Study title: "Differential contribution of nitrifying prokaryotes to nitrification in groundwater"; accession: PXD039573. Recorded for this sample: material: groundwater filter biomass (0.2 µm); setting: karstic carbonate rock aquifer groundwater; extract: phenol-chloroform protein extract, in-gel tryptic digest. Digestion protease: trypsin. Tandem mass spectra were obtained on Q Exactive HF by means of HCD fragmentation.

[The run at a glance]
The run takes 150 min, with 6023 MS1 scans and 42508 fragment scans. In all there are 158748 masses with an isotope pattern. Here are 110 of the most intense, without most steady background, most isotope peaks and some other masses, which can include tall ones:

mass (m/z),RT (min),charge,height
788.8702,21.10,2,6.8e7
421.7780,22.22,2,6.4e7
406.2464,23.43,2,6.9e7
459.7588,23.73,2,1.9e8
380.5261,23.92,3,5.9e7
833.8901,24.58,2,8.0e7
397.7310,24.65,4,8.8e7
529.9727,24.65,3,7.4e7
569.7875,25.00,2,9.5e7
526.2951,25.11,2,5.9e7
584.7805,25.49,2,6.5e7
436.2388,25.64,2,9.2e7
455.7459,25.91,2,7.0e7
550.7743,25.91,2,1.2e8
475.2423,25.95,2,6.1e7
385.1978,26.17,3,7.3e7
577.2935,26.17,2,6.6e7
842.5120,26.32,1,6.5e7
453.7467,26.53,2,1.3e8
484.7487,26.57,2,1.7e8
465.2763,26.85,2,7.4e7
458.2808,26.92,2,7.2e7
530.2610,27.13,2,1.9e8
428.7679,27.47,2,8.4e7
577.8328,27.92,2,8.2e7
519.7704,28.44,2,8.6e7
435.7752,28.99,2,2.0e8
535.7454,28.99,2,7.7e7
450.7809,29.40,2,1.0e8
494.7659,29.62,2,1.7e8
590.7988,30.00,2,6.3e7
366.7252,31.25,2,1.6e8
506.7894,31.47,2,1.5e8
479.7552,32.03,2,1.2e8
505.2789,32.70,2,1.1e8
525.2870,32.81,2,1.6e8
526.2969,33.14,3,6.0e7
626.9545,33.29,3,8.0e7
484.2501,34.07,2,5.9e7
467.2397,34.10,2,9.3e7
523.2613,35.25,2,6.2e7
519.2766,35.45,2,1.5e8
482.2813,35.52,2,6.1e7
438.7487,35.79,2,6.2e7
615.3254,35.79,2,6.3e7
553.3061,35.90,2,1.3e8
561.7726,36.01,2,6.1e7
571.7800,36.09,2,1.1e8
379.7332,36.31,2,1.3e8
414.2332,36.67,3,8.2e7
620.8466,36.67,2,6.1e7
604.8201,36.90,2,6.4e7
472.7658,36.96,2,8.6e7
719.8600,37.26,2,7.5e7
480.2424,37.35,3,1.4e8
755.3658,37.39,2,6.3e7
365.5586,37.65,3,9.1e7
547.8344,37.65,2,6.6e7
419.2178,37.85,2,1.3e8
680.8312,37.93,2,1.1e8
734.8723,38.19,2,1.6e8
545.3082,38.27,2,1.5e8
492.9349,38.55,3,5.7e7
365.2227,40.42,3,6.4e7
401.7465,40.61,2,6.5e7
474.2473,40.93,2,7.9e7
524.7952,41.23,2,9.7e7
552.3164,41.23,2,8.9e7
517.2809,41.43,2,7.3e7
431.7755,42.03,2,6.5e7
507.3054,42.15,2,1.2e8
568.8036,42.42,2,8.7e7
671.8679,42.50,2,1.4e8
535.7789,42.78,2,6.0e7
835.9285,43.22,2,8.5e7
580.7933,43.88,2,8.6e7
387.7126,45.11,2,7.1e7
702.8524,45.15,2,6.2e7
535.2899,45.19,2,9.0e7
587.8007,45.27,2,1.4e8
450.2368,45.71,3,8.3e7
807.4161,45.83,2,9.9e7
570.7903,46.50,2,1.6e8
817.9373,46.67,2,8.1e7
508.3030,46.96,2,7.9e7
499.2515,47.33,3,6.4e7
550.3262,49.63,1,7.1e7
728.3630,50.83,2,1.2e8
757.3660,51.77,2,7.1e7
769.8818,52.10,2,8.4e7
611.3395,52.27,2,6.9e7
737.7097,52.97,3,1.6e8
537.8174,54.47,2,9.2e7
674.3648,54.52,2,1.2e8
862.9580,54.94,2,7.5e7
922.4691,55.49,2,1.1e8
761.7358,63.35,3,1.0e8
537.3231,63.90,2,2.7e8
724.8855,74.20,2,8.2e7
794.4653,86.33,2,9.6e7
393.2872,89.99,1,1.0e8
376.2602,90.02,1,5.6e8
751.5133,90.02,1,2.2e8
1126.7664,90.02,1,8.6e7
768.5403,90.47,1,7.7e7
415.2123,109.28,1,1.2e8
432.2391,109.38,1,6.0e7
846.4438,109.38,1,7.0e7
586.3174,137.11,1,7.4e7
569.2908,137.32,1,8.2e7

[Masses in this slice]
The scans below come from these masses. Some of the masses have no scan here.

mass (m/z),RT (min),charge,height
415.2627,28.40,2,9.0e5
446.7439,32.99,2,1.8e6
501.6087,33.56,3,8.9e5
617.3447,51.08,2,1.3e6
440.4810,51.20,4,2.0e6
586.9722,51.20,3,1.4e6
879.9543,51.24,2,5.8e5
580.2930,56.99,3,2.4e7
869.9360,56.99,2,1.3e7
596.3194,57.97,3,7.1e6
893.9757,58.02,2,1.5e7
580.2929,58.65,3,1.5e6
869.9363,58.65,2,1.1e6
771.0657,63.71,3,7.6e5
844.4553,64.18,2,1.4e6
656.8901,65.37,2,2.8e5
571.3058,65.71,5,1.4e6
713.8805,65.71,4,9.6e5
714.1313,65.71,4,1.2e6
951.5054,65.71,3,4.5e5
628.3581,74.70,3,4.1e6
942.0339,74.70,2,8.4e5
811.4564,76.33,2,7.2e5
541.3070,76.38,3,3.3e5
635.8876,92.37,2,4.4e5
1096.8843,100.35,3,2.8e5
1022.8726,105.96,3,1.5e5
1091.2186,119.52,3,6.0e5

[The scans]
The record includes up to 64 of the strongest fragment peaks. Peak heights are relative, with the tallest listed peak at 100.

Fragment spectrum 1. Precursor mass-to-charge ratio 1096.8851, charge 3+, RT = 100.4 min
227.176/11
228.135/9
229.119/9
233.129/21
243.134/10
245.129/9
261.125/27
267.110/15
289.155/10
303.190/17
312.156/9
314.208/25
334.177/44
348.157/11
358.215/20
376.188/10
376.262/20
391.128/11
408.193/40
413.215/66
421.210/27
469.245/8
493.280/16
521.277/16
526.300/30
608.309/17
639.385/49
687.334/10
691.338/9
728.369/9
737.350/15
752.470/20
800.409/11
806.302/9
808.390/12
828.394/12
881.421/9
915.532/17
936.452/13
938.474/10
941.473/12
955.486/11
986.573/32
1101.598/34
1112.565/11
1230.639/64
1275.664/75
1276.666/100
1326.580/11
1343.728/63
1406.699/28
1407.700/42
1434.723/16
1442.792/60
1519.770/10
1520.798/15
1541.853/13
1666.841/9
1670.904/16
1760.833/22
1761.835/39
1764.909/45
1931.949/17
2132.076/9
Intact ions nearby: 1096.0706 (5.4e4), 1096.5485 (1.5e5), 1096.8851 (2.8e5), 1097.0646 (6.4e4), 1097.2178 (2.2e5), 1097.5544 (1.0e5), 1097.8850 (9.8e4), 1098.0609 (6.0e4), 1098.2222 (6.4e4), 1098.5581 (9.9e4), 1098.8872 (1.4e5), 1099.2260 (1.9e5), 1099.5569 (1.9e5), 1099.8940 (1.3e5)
Assignments:
y3 413.22
y4 526.30
y5 639.39
y6 752.47
y7 915.53
y8 986.57
y9 1101.60
y10 1230.64
y11 1343.73
y12 1442.79
y13 1541.85
y14 1670.90
b3 334.18
b4 421.21
b7 828.39
b8 941.47
int SPY 348.16
int NM[Oxidation]E 391.13
int PYF 408.19
int LLHE 493.28
int PYFI 521.28
int PYFITD 737.35
Best hit: GYLSPYFITDAQNM[Oxidation]EVVLEDAYILLHEK isolated at M+1
P(correct): 0.90

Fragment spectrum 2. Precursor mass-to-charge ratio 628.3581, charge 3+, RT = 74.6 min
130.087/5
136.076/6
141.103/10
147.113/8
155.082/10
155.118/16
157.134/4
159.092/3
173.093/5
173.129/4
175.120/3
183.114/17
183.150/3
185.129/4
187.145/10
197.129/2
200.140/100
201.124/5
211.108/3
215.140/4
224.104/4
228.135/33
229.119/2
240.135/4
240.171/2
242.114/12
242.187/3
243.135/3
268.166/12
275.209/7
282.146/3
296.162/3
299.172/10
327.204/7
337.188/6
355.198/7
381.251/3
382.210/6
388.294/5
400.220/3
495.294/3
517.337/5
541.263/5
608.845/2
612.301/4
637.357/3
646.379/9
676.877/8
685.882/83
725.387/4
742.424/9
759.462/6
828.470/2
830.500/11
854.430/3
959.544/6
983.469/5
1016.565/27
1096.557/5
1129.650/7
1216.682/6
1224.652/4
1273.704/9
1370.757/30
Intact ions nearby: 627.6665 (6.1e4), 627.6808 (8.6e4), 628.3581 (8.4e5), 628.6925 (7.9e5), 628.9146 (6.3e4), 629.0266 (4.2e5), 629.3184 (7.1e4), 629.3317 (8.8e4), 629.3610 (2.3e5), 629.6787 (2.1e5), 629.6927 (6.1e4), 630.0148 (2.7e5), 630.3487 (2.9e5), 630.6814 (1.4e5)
Assignments:
y1 147.11
y2 275.21
y3 388.29
y4 517.34
y5 646.38
y6 759.46
y7 830.50
y8 959.54
y9 1016.57
y10 1129.65
y11 1216.68
y11^2 608.85
y12 1273.70
y12^2 637.36
y13 1370.76
y13^2 685.88
y14^2 742.42
y16^2 828.47
b2 228.14
b3 299.17
b4 400.22
y1-NH3 130.09
y13-H2O^2 676.88
b2-NH3 211.11
b3-NH3 282.15
b4-H2O 382.21
b5-H2O 495.29
a2 200.14
int PG 155.08
int IA-CO 157.13
int AT 173.09
int SL-CO 173.13
int SL-H2O 183.11
int IA 185.13
int TL-CO 187.15
int TL-H2O 197.13
int SL 201.12
int TL 215.14
int PGS-H2O 224.10
int PGS 242.11
int LK 242.19
int IE 243.14
int LPG 268.17
int LPGS 355.20
int PGSLGE 541.26
Best hit: NIATLPGSLGEAIEELKK
P(correct): 0.99

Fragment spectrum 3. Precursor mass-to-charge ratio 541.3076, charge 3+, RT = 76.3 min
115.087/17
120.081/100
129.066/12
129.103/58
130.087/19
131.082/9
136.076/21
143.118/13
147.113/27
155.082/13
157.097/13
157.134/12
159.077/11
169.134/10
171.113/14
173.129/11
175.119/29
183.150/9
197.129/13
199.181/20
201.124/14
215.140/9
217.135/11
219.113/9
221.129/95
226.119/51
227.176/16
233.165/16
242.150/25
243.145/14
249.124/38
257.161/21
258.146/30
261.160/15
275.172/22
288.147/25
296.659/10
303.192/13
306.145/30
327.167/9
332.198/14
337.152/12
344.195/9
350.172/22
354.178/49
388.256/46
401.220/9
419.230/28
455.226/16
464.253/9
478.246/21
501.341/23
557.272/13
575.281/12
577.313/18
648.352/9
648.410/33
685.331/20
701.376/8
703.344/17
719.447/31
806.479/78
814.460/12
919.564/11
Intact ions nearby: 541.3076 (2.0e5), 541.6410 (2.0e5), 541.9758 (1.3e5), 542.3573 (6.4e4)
Assignments:
y1 147.11
y2 275.17
y3 388.26
y4 501.34
y5 648.41
y6 719.45
y7 806.48
y8 919.56
b2 249.12
b3 350.17
b5 575.28
b6 703.34
y1-H2O 129.10
y1-NH3 130.09
y2-H2O 257.16
y2-NH3 258.15
b5-H2O 557.27
b6-H2O 685.33
a2 221.13
int SA-CO 131.08
int SA 159.08
int IS-CO 173.13
int IL-CO 199.18
int IS 201.12
int AF 219.11
int PQ 226.12
int IL 227.18
int FI-CO 233.17
int QI 242.15
int FI 261.16
int SAF 306.15
int TPQ 327.17
int AFI 332.20
int PQQ 354.18
int ISAF 419.23
int TPQQ 455.23
imm. F 120.08
Best hit: TFTPQQISAFILQK
P(correct): 0.99

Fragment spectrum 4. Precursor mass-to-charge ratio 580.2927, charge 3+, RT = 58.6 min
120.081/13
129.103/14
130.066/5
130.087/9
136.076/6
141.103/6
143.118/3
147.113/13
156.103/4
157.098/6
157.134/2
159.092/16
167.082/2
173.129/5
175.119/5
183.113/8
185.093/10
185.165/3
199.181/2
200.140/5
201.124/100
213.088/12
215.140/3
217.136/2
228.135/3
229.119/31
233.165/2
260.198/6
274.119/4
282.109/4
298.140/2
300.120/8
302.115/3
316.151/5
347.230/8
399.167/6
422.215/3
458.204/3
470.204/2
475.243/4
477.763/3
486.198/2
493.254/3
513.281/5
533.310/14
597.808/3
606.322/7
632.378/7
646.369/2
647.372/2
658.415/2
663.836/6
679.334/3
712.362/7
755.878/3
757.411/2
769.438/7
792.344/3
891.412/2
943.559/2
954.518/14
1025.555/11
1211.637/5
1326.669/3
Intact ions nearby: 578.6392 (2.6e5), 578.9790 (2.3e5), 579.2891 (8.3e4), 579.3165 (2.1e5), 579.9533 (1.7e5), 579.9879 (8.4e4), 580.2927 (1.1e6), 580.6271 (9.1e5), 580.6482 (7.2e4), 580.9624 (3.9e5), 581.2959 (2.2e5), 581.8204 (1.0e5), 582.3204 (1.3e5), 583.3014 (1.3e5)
Assignments:
y1 147.11
y2 260.20
y3 347.23
y4 533.31
y5 632.38
y6 769.44
y8 954.52
y8^2 477.76
y13^2 755.88
b2 229.12
y1-H2O 129.10
y1-NH3 130.09
a2 201.12
int PD-CO 185.09
int PD 213.09
int WS 274.12
int DW 302.12
int PDW 399.17
int GQHV 422.22
int APDW 470.20
int PDWS 486.20
imm. W 159.09
Best hit: DLAPDWSGQHVWSLK
P(correct): 0.75
Next best: something else (confidence 0.25)

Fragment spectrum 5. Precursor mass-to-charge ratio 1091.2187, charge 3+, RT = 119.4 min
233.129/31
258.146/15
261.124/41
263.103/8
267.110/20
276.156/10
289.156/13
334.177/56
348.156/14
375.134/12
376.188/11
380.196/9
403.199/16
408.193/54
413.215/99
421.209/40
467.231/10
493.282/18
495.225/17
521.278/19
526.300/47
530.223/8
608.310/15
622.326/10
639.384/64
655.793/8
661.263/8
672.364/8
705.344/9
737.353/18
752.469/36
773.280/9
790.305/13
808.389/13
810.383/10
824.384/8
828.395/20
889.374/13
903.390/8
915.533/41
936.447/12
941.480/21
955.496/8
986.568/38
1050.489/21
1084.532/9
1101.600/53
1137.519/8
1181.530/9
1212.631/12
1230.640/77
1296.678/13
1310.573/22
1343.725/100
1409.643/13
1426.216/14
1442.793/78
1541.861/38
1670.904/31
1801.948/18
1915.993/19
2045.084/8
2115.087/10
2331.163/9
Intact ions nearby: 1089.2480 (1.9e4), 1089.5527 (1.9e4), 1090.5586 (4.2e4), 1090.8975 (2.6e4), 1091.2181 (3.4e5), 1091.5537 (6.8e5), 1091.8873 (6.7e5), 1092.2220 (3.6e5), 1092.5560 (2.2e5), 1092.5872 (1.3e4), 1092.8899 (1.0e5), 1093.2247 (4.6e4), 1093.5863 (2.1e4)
Assignments:
y2 276.16
y3 413.22
y4 526.30
y5 639.38
y6 752.47
y7 915.53
y8 986.57
y9 1101.60
y10 1230.64
y11 1343.73
y11^2 672.36
y12 1442.79
y13 1541.86
y14 1670.90
y15 1801.95
y16 1915.99
y18 2115.09
y20 2331.16
y24^2 1426.22
b3 334.18
b4 421.21
b7 828.40
b8 941.48
y2-H2O 258.15
y10-H2O 1212.63
b4-H2O 403.20
b7-H2O 810.38
int PY-CO 233.13
int PY 261.12
int HE 267.11
int SPY 348.16
int NME 375.13
int LHE 380.20
int PYF 408.19
int LLHE 493.28
int SPYF 495.23
int PYFI 521.28
int PYFIT 622.33
int PYFITD 737.35
Best hit: GYLSPYFITDAQNMEVVLEDAYILLHEK
P(correct): 0.99

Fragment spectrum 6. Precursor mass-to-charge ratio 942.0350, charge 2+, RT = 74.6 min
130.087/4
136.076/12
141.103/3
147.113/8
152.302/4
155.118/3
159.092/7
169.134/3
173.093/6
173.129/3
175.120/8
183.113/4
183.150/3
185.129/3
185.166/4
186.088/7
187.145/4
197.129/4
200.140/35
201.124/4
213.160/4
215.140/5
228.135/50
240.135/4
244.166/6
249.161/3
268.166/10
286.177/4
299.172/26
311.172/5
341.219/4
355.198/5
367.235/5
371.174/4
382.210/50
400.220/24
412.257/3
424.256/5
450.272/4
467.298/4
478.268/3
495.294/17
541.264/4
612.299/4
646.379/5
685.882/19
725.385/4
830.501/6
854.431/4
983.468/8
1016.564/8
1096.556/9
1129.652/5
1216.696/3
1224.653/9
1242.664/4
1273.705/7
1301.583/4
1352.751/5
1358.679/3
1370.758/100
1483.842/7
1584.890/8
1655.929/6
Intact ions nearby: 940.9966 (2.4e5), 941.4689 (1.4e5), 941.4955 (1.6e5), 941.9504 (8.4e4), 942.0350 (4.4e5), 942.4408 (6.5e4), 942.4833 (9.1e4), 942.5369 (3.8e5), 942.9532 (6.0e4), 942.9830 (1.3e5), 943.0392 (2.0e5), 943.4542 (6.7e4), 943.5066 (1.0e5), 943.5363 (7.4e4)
Same neutral mass as scan 2, in a different charge state and at about the same time. Recurring here: scan 2's y1, y5, y7, y9, y10, y12, y13 and y13^2.
Assignments:
y1 147.11
y5 646.38
y7 830.50
y9 1016.56
y10 1129.65
y12 1273.71
y13 1370.76
y13^2 685.88
y14 1483.84
y15 1584.89
y16 1655.93
b2 228.14
b3 299.17
b4 400.22
y1-NH3 130.09
y13-H2O 1352.75
b4-H2O 382.21
b5-H2O 495.29
a2 200.14
int AT 173.09
int SL-CO 173.13
int SL-H2O 183.11
int IA 185.13
int TL-CO 187.15
int TL-H2O 197.13
int SL 201.12
int TL 215.14
int LPG 268.17
int IAT 286.18
int LPGS 355.20
int PGSLGE 541.26
Best hit: NIATLPGSLGEAIEELKK
P(correct): 0.99

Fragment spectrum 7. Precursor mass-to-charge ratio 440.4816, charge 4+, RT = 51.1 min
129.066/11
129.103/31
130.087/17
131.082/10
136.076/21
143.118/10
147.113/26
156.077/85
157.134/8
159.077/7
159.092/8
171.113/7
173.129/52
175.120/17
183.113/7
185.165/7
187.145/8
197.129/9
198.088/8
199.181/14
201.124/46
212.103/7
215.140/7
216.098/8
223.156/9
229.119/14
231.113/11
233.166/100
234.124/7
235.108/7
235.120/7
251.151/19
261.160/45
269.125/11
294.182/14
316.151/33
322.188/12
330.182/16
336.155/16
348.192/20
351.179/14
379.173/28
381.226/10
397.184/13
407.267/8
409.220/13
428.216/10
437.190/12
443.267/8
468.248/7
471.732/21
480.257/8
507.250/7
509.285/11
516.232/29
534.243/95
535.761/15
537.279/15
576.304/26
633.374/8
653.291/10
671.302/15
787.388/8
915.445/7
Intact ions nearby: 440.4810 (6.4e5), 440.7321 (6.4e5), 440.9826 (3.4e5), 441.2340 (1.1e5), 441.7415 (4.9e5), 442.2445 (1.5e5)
Assignments:
y1 156.08
y4 437.19
y5 534.24
y6 671.30
y6^2 336.16
y8^2 428.22
y9^2 471.73
y10^2 507.25
y11^2 535.76
b2 261.16
b3 348.19
b5 576.30
y5-H2O 516.23
y6-H2O 653.29
b3-H2O 330.18
b4-H2O 443.27
a2 233.17
int GA 129.07
int AS-CO 131.08
int LG-CO 143.12
int AS 159.08
int LG 171.11
int IS-CO 173.13
int IS-H2O 183.11
int GAS-H2O 198.09
int IS 201.12
int GAS 216.10
int LH-CO 223.16
int LD 229.12
int HP 235.12
int LH 251.15
int SLD 316.15
int ALH 322.19
int HPSG 379.17
int SALH 409.22
Best hit: FISLDLGASALHPSGHH
P(correct): 0.99

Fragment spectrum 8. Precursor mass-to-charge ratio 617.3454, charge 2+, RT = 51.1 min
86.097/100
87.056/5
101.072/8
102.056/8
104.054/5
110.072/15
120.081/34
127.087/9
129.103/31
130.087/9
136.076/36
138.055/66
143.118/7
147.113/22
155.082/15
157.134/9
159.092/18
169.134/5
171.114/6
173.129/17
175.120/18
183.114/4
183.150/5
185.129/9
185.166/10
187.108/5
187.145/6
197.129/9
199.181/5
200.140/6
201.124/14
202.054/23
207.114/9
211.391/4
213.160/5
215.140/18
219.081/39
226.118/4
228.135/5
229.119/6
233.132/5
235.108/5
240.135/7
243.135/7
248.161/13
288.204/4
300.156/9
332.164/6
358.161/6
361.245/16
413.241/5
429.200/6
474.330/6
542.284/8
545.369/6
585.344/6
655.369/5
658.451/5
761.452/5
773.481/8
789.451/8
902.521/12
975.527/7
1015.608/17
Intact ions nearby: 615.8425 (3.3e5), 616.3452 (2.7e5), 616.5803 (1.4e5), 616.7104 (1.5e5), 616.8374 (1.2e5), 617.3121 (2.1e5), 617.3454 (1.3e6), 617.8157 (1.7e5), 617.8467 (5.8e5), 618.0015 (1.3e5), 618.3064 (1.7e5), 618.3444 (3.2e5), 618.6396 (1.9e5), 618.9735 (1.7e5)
Assignments:
y1 147.11
y2 248.16
y3 361.25
y4 474.33
y5 545.37
y6 658.45
y7 773.48
y8 902.52
y9 1015.61
b2 219.08
b3 332.16
y1-H2O 129.10
y1-NH3 130.09
b2-CH4SO 155.08
precursor-CH4SO^2 585.34
int DIA 300.16
int LED 358.16
int DIAI 413.24
int EDIA 429.20
imm. L/I 86.10
imm. E 102.06
imm. M 104.05
Best hit: AM[Oxidation]LEDIAILTK
P(correct): 0.99

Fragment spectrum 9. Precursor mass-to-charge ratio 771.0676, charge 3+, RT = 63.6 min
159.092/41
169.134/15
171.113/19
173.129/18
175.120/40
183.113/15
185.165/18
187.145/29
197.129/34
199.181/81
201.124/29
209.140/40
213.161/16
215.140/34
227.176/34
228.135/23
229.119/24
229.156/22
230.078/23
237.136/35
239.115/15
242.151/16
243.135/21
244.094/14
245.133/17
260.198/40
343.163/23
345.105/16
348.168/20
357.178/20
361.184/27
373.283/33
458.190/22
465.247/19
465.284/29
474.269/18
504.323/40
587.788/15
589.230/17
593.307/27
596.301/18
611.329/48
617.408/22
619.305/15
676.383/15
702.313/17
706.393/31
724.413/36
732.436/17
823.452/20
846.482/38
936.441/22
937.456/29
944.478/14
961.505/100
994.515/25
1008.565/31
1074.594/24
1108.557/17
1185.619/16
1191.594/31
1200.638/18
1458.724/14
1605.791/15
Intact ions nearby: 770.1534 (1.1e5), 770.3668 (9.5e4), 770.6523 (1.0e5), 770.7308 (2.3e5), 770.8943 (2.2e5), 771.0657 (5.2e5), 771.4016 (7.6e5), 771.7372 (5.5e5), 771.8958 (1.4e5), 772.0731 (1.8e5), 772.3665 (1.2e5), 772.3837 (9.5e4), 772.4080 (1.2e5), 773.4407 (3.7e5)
Assignments:
y1 175.12
y3 361.18
y4 474.27
y5 611.33
y6 724.41
y9 1008.57
b2 237.14
b4 465.25
b5 593.31
b6 706.39
b3-H2O 348.17
a2 209.14
int EVQ 357.18
Best hit: HVEVQIFGDNYGNIIHLGER isolated at M+1
P(correct): 0.95

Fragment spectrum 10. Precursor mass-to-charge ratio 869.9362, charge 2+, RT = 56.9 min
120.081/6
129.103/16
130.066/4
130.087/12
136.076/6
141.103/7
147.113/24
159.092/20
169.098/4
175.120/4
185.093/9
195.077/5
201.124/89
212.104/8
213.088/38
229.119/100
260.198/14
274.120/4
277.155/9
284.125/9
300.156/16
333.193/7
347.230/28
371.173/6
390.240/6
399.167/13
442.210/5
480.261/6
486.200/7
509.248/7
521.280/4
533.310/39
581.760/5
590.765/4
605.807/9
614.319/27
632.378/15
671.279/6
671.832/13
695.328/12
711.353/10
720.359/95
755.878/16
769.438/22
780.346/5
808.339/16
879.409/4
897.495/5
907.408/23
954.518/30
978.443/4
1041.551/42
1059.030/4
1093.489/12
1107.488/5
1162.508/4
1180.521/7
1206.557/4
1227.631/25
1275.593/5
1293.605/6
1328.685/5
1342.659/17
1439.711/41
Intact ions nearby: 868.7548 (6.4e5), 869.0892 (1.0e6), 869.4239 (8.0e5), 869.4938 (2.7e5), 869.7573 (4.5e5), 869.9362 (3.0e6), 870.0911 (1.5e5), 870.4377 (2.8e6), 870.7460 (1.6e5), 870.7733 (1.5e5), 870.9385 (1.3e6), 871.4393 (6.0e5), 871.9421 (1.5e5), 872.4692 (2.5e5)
Assignments:
y1 147.11
y2 260.20
y3 347.23
y4 533.31
y5 632.38
y6 769.44
y7 897.50
y8 954.52
y9 1041.55
y9^2 521.28
y10 1227.63
y10^2 614.32
y11 1342.66
y11^2 671.83
y12 1439.71
y12^2 720.36
y13^2 755.88
b2 229.12
b3 300.16
b10 1107.49
b11 1206.56
y1-H2O 129.10
y1-NH3 130.09
y10-NH3^2 605.81
y12-H2O^2 711.35
a2 201.12
int AP-CO 141.10
int AP 169.10
int PD-CO 185.09
int PD 213.09
int WS 274.12
int APD 284.13
int PDW 399.17
int PDWS 486.20
int PDWSGQ 671.28
imm. W 159.09
Best hit: DLAPDWSGQHVWSLK
P(correct): 0.75
Next best: something else (confidence 0.25)

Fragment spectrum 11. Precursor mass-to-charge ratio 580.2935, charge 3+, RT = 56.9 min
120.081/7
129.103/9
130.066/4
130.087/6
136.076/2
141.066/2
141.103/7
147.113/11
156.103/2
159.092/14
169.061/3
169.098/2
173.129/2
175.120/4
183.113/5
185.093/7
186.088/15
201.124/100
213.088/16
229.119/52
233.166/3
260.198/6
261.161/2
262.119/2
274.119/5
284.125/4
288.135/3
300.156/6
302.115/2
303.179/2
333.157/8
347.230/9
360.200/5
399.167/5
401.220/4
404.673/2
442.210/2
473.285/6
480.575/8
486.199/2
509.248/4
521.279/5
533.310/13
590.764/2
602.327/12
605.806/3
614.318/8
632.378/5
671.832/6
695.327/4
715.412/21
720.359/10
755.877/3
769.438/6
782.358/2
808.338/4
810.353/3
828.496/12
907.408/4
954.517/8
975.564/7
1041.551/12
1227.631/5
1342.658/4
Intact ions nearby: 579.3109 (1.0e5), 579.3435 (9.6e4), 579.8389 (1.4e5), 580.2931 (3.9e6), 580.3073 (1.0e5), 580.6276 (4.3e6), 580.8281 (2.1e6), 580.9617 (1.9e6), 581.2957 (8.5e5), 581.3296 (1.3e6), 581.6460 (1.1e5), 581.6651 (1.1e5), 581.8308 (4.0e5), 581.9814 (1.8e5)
Assignments:
y1 147.11
y2 260.20
y3 347.23
y4 533.31
y5 632.38
y6 769.44
y8 954.52
y9 1041.55
y9^2 521.28
y10 1227.63
y10^2 614.32
y11 1342.66
y11^2 671.83
y12^2 720.36
y12^3 480.58
y13^2 755.88
b2 229.12
b3 300.16
y1-H2O 129.10
y1-NH3 130.09
y10-NH3^2 605.81
a2 201.12
int AP-CO 141.10
int AP 169.10
int PD-CO 185.09
int GQ 186.09
int PD 213.09
int WS 274.12
int APD 284.13
int DW 302.12
int PDW 399.17
int PDWS 486.20
imm. W 159.09
Best hit: DLAPDWSGQHVWSLK
P(correct): 0.75
Next best: something else (confidence 0.25)

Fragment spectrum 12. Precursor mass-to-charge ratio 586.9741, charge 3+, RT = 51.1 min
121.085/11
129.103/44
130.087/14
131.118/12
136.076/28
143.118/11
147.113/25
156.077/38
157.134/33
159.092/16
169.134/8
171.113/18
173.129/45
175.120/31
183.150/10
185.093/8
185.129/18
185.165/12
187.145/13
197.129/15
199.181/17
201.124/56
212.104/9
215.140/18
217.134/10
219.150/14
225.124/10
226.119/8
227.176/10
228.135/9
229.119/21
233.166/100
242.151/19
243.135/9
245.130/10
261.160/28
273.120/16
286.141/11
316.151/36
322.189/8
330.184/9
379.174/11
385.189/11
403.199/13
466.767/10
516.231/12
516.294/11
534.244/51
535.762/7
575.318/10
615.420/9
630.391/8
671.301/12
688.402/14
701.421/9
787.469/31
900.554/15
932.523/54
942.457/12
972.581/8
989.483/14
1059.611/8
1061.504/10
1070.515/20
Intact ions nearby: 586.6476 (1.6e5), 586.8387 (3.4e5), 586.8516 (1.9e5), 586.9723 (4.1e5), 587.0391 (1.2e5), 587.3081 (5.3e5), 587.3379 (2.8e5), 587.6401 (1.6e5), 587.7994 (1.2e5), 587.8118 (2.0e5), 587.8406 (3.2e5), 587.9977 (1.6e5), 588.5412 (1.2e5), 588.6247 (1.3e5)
Same neutral mass as scan 7, at another charge and at about the same time. Shared peaks include that scan's b2, y1, y5, y6 and y11^2.
Assignments:
y1 156.08
y5 534.24
y6 671.30
y9 942.46
y11 1070.52
y11^2 535.76
b2 261.16
y5-H2O 516.23
b3-H2O 330.18
a2 233.17
int LGA 242.15
int DLG 286.14
int SLD 316.15
int ALH 322.19
int HPSG 379.17
Best hit: FISLDLGASALHPSGHH
P(correct): 0.90

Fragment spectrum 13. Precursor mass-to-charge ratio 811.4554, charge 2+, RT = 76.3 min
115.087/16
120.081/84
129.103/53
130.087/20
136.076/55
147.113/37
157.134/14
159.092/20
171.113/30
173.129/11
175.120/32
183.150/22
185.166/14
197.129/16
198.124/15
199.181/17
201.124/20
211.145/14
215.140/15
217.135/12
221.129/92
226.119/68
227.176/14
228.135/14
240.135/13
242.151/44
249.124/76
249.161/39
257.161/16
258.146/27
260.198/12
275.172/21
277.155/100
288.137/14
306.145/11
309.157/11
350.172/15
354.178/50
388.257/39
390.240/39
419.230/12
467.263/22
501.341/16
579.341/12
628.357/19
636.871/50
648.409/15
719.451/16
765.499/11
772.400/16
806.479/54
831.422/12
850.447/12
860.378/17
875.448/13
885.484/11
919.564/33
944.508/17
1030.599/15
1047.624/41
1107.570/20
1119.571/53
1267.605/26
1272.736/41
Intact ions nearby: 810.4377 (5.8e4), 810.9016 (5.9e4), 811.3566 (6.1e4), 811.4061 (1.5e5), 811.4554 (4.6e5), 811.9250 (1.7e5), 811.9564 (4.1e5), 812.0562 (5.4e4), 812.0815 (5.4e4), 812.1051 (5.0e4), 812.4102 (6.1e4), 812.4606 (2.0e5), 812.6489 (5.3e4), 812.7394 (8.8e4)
Same neutral mass as scan 3, in a different charge state and at about the same time. Shared peaks include that scan's y1, y2, y3, y4, y5, y6, y7 and y8.
Assignments:
y1 147.11
y2 275.17
y3 388.26
y4 501.34
y5 648.41
y6 719.45
y7 806.48
y8 919.56
y9 1047.62
y11 1272.74
y11^2 636.87
b2 249.12
b3 350.17
y1-H2O 129.10
y1-NH3 130.09
y2-H2O 257.16
y2-NH3 258.15
y9-NH3 1030.60
y10-H2O^2 579.34
y11-NH3^2 628.36
a2 221.13
int IS-CO 173.13
int PQ-CO 198.12
int IL-CO 199.18
int IS 201.12
int PQ 226.12
int IL 227.18
int QI 242.15
int SAF-H2O 288.14
int SAF 306.15
int PQQ 354.18
int ISAF 419.23
int PQQI 467.26
imm. F 120.08
Best hit: TFTPQQISAFILQK
P(correct): 0.99

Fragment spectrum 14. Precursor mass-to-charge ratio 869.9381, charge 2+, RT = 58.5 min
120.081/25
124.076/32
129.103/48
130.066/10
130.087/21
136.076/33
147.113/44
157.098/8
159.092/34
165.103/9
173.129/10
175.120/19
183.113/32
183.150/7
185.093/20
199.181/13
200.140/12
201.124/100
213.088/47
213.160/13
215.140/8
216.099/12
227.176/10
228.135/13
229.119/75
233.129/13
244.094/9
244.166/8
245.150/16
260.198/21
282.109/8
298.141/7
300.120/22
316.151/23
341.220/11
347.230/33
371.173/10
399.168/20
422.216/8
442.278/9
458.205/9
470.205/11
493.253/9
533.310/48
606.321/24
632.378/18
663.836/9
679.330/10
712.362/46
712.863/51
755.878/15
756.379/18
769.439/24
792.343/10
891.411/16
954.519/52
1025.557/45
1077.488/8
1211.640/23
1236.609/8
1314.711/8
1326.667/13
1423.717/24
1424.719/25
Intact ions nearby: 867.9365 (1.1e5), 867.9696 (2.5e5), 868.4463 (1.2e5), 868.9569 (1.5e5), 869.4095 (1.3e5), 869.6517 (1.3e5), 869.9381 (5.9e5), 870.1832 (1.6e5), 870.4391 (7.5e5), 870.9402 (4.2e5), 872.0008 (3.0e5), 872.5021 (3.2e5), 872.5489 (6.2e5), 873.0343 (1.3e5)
Assignments:
y1 147.11
y2 260.20
y3 347.23
y4 533.31
y5 632.38
y6 769.44
y8 954.52
y13^2 755.88
b2 229.12
y1-H2O 129.10
y1-NH3 130.09
a2 201.12
int PDW 399.17
int GQHV 422.22
int APDW 470.21
imm. W 159.09
y13^2 M+1 756.38
Best hit: DLAPDWSGQHVWSLK
P(correct): 0.75
Next best: something else (confidence 0.25)

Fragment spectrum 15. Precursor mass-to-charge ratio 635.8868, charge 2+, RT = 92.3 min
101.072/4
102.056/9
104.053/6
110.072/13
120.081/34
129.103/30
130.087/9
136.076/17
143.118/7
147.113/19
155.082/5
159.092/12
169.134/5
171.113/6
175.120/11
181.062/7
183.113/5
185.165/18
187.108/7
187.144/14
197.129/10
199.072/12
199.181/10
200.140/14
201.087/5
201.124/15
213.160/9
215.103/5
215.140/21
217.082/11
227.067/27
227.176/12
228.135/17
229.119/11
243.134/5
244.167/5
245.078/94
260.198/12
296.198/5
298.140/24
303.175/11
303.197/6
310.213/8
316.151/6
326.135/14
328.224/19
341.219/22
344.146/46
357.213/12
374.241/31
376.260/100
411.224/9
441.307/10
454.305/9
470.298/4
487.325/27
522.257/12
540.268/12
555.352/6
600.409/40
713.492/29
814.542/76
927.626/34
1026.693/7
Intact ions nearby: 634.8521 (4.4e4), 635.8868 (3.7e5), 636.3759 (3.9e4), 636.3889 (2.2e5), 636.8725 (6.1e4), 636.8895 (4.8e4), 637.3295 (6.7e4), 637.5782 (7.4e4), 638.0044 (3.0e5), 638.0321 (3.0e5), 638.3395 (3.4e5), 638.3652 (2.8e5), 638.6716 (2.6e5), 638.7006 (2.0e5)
Assignments:
y1 147.11
y2 260.20
y3 374.24
y4 487.33
y5 600.41
y6 713.49
y7 814.54
y8 927.63
y9 1026.69
b2 245.08
b3 344.15
y1-H2O 129.10
y1-NH3 130.09
y3-NH3 357.21
y4-NH3 470.30
b2-H2O 227.07
b3-H2O 326.14
b5-H2O 540.27
a1 102.06
a2 217.08
a3 316.15
int VI-CO 185.17
int DV-CO 187.11
int IT-CO 187.14
int IT-H2O 197.13
int IL-CO 199.18
int LN-CO 200.14
int VI 213.16
int DV 215.10
int IT 215.14
int IL 227.18
int LN 228.14
int ITI-H2O 310.21
int ITI 328.22
int LLN 341.22
int ITIL 441.31
int ILLN 454.31
Best hit: EDVITILLNLK
P(correct): 0.99

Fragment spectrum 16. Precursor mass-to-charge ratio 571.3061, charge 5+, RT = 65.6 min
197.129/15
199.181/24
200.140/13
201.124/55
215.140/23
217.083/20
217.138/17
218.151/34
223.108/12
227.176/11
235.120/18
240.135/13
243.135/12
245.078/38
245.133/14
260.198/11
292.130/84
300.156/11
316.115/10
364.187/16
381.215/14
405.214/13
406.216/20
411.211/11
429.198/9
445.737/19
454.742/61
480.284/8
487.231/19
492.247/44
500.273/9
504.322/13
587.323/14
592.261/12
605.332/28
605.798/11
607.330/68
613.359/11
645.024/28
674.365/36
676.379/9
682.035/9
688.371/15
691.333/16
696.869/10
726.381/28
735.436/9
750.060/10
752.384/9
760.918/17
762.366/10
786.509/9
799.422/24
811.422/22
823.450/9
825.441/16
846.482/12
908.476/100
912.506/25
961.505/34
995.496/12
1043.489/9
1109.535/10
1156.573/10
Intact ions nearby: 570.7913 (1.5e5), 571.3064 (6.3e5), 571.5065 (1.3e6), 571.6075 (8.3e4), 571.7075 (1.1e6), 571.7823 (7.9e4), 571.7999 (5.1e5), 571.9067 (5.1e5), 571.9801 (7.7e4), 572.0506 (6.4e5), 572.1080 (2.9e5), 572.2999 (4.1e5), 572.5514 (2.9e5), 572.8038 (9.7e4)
Assignments:
y2 218.15
y4 480.28
y6 674.37
y7 811.42
y7^2 406.22
y8 908.48
y8^2 454.74
y12^2 696.87
y13^2 760.92
y14^2 825.44
y16^3 607.33
y17^3 645.02
y19^3 726.38
y20^3 750.06
b2 201.12
b3 364.19
b4 492.25
b5 605.33
y2-H2O 200.14
b5-H2O 587.32
int LL-CO 199.18
int EL-CO 215.14
int DE-CO 217.08
int LL 227.18
int PH 235.12
int EL 243.14
int DE 245.08
int YQ 292.13
int LAD 300.16
int ADE 316.12
int YQL 405.21
int LADE 429.20
int LEKE 500.27
int PHGHY 592.26
int PHGHYV 691.33
Best hit: TVYQLADELGLEKEELLPHGHYVAK
P(correct): 0.99

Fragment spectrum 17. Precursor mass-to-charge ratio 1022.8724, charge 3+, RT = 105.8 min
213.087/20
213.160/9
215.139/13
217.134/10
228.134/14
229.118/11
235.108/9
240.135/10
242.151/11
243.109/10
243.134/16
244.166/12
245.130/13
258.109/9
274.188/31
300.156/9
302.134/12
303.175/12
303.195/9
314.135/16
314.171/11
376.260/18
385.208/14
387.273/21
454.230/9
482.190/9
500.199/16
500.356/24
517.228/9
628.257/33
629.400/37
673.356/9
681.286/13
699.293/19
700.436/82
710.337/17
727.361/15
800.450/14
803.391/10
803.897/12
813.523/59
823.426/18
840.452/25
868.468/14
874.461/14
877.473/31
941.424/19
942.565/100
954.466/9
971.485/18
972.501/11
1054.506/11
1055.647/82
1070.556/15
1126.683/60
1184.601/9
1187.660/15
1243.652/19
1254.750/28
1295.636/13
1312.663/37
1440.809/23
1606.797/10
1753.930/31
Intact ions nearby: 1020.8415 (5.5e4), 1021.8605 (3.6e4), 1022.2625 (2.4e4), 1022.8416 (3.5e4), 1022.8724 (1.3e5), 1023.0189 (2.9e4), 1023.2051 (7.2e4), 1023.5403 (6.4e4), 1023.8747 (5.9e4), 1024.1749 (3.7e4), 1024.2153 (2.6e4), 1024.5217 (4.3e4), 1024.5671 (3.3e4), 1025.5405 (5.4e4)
Assignments:
y2 274.19
y3 387.27
y4 500.36
y5 629.40
y6 700.44
y7 813.52
y8 942.57
y9 1055.65
y10 1126.68
y11 1254.75
y13 1440.81
y16 1753.93
y16^2 877.47
b4 385.21
b7 727.36
b8 840.45
b9 971.49
b10 1070.56
b11 1184.60
b12 1312.66
y16-H2O^2 868.47
b7-NH3 710.34
b8-NH3 823.43
b9-NH3 954.47
b12-NH3 1295.64
int PD 213.09
int LV 213.16
int LE-CO 215.14
int NL 228.13
int DL 229.12
int NQ 243.11
int LE 243.13
int EQ 258.11
int PDT 314.14
int ALE 314.17
int PDTGE 500.20
int PDTGEQ 628.26
Best hit: LGVDLDNLMVNQPDTGEQALEIAELLVR isolated at M+1
P(correct): 0.99

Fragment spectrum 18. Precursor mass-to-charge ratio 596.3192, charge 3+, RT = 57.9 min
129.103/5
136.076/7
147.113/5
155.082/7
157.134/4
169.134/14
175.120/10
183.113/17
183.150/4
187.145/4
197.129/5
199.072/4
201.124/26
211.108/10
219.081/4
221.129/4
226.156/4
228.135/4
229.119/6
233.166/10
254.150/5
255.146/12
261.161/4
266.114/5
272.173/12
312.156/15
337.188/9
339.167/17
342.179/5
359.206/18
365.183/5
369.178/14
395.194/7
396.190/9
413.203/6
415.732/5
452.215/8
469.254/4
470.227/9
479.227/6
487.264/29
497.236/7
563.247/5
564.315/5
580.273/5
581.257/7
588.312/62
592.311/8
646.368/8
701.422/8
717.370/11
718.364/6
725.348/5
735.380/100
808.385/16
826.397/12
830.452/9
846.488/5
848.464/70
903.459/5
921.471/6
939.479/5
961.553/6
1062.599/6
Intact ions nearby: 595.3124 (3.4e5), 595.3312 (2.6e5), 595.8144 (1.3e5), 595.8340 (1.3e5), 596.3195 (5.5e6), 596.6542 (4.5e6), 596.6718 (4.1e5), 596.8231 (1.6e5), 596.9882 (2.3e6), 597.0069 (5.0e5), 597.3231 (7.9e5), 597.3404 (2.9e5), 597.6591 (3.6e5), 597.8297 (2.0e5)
Assignments:
y1 175.12
y2 272.17
y3 359.21
y4 487.26
y5 588.31
y6 735.38
y7 848.46
y8 961.55
y9 1062.60
b2 229.12
b7 725.35
b8 826.40
b9 939.48
y2-NH3 255.15
y3-NH3 342.18
y4-H2O 469.25
y6-H2O 717.37
y7-H2O 830.45
y7-H2O^2 415.73
b2-H2O 211.11
b3-H2O 339.17
b4-H2O 396.19
b6-H2O 592.31
b8-H2O 808.39
b9-H2O 921.47
a2 201.12
int GP 155.08
int PV-CO 169.13
int PV 197.13
int VQ 228.14
int LF-CO 233.17
int GPV 254.15
int LF 261.16
int PVN[Deamidated] 312.16
int GPVN[Deamidated] 369.18
int PVN[Deamidated]T 413.20
Best hit: EVQGPVN[Deamidated]TILFTQSPR
P(correct): 0.98

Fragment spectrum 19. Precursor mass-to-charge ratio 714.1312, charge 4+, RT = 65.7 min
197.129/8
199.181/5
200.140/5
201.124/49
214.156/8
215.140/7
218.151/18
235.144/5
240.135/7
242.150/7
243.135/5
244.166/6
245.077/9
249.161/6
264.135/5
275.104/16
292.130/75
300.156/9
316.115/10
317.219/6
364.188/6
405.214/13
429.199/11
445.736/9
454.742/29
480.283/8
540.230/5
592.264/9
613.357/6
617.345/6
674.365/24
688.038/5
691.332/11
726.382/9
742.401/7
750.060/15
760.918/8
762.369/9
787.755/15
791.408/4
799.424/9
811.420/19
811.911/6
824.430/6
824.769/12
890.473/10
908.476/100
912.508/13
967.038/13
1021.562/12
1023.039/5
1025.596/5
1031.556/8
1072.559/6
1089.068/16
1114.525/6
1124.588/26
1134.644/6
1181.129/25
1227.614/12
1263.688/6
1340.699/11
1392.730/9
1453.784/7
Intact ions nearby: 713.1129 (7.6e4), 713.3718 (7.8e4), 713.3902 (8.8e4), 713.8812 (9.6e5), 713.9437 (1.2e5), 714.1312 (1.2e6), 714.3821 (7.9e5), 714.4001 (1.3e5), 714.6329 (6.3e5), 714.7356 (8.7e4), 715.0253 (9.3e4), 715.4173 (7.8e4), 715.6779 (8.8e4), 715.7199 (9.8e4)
Assignments:
y2 218.15
y3 317.22
y4 480.28
y5 617.35
y6 674.37
y7 811.42
y8 908.48
y8^2 454.74
y9 1021.56
y10 1134.64
y11 1263.69
y12 1392.73
y13^2 760.92
y17^2 967.04
y18^2 1031.56
y18^3 688.04
y19^2 1089.07
y19^3 726.38
y20^2 1124.59
y20^3 750.06
y21^2 1181.13
y21^3 787.76
b2 201.12
b3 364.19
y2-H2O 200.14
y18-NH3^2 1023.04
int QL-CO 214.16
int EL-CO 215.14
int QL 242.15
int EL 243.14
int DE 245.08
int YQ-CO 264.14
int YQ 292.13
int LAD 300.16
int ADE 316.12
int YQL 405.21
int LADE 429.20
int PHGHY 592.26
int PHGHYV 691.33
Best hit: TVYQLADELGLEKEELLPHGHYVAK isolated at M+1
P(correct): 0.99

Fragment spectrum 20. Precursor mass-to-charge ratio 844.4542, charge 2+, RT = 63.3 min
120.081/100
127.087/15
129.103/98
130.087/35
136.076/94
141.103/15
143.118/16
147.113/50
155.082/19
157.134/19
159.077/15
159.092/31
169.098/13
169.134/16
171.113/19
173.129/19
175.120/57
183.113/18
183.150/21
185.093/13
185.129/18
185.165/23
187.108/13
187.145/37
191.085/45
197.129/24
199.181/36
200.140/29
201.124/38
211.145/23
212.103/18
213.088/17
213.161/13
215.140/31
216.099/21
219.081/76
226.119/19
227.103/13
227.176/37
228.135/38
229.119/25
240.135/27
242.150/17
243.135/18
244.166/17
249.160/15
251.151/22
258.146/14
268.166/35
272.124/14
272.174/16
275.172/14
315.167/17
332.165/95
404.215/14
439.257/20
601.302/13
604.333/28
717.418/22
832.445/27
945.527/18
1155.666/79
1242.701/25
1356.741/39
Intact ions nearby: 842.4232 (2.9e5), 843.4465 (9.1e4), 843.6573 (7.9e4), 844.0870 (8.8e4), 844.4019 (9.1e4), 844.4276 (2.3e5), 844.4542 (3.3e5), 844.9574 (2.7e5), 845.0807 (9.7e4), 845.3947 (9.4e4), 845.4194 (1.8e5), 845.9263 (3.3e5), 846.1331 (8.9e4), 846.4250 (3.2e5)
Assignments:
y1 147.11
y3 275.17
y4 404.22
y6 604.33
y7 717.42
y8 832.45
y9 945.53
y11 1155.67
y12 1242.70
y13 1356.74
b2 219.08
b3 332.17
y1-H2O 129.10
y1-NH3 130.09
y2-H2O 200.14
y2-NH3 201.12
y3-NH3 258.15
b2-CH4SO 155.08
b3-CH4SO 268.17
a2 191.09
int INS 315.17
int PLLD 439.26
Best hit: M[Oxidation]AINSPLLDISIEGAK
P(correct): 0.99

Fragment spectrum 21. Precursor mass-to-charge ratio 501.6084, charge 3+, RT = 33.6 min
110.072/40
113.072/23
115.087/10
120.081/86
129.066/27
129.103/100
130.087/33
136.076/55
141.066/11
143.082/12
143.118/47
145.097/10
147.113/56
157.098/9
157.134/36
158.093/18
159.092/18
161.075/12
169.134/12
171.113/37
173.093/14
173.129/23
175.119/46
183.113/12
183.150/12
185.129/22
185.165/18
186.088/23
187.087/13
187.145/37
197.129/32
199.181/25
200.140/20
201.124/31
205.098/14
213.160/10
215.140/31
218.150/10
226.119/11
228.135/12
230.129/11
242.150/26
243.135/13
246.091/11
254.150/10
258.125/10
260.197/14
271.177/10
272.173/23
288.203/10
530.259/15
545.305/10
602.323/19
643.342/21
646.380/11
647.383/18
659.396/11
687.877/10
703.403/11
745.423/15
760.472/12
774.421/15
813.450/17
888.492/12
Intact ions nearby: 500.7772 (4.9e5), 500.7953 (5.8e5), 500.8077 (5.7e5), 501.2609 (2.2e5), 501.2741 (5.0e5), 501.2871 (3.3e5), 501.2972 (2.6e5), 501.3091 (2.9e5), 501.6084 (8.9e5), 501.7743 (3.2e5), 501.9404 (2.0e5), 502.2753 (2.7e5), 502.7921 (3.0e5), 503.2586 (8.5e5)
Assignments:
y1 147.11
y10^2 602.32
b2 129.07
b3 186.09
y1-H2O 129.10
y1-NH3 130.09
a3 158.09
imm. H 110.07
imm. Y 136.08
Best hit: GAGLALDHLDTYKK isolated at M+1
P(correct): 0.40
Next best: something else (confidence 0.60)

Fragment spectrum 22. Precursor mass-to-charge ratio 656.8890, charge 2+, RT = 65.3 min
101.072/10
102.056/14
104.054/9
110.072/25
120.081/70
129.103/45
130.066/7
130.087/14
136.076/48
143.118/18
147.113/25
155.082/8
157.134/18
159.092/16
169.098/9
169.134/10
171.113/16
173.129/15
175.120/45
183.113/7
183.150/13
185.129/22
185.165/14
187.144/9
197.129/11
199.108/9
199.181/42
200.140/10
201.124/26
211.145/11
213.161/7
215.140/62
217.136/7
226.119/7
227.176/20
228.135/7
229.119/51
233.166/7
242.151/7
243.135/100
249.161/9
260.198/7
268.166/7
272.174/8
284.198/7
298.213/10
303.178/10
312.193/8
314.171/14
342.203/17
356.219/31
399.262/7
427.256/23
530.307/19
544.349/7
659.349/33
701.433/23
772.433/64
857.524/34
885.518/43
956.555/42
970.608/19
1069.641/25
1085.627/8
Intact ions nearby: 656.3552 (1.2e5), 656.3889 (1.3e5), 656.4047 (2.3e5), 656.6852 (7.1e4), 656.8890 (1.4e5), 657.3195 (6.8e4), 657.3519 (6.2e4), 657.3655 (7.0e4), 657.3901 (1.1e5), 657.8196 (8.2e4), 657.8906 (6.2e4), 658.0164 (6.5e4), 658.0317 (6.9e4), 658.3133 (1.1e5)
Assignments:
y1 175.12
y2 303.18
y4 530.31
y5 659.35
y6 772.43
y7 885.52
y8 956.56
y9 1069.64
b2 243.14
b3 356.22
b4 427.26
a2 215.14
a4 399.26
int LAI 298.21
int ELA 314.17
imm. Q 101.07
imm. E 102.06
Best hit: LELAIIENLQR isolated at M+1
P(correct): 0.50
Next best: LEIALIENIQR isolated at M+1 (confidence 0.50)

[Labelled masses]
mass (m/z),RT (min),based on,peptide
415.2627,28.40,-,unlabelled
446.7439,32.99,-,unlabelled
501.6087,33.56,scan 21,GAGLALDHLDTYKK isolated at M+1 (only a guess)
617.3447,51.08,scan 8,AM[Oxidation]LEDIAILTK
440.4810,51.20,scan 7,FISLDLGASALHPSGHH
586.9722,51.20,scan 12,FISLDLGASALHPSGHH
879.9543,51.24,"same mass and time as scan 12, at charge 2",FISLDLGASALHPSGHH
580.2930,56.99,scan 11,DLAPDWSGQHVWSLK (uncertain)
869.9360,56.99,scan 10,DLAPDWSGQHVWSLK (uncertain)
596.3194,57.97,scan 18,EVQGPVN[Deamidated]TILFTQSPR
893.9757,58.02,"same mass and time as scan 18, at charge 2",EVQGPVN[Deamidated]TILFTQSPR
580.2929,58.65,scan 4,DLAPDWSGQHVWSLK (uncertain)
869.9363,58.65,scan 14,DLAPDWSGQHVWSLK (uncertain)
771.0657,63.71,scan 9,HVEVQIFGDNYGNIIHLGER isolated at M+1
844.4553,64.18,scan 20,M[Oxidation]AINSPLLDISIEGAK
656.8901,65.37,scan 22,LELAIIENLQR isolated at M+1 (I or L uncertain)
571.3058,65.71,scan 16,TVYQLADELGLEKEELLPHGHYVAK
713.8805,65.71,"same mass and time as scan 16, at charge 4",TVYQLADELGLEKEELLPHGHYVAK
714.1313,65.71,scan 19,TVYQLADELGLEKEELLPHGHYVAK isolated at M+1
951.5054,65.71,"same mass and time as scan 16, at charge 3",TVYQLADELGLEKEELLPHGHYVAK
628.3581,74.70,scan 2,NIATLPGSLGEAIEELKK
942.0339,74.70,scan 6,NIATLPGSLGEAIEELKK
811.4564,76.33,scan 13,TFTPQQISAFILQK
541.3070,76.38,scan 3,TFTPQQISAFILQK
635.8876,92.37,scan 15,EDVITILLNLK
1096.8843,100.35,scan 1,GYLSPYFITDAQNM[Oxidation]EVVLEDAYILLHEK isolated at M+1
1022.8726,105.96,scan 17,LGVDLDNLMVNQPDTGEQALEIAELLVR isolated at M+1
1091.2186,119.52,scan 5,GYLSPYFITDAQNMEVVLEDAYILLHEK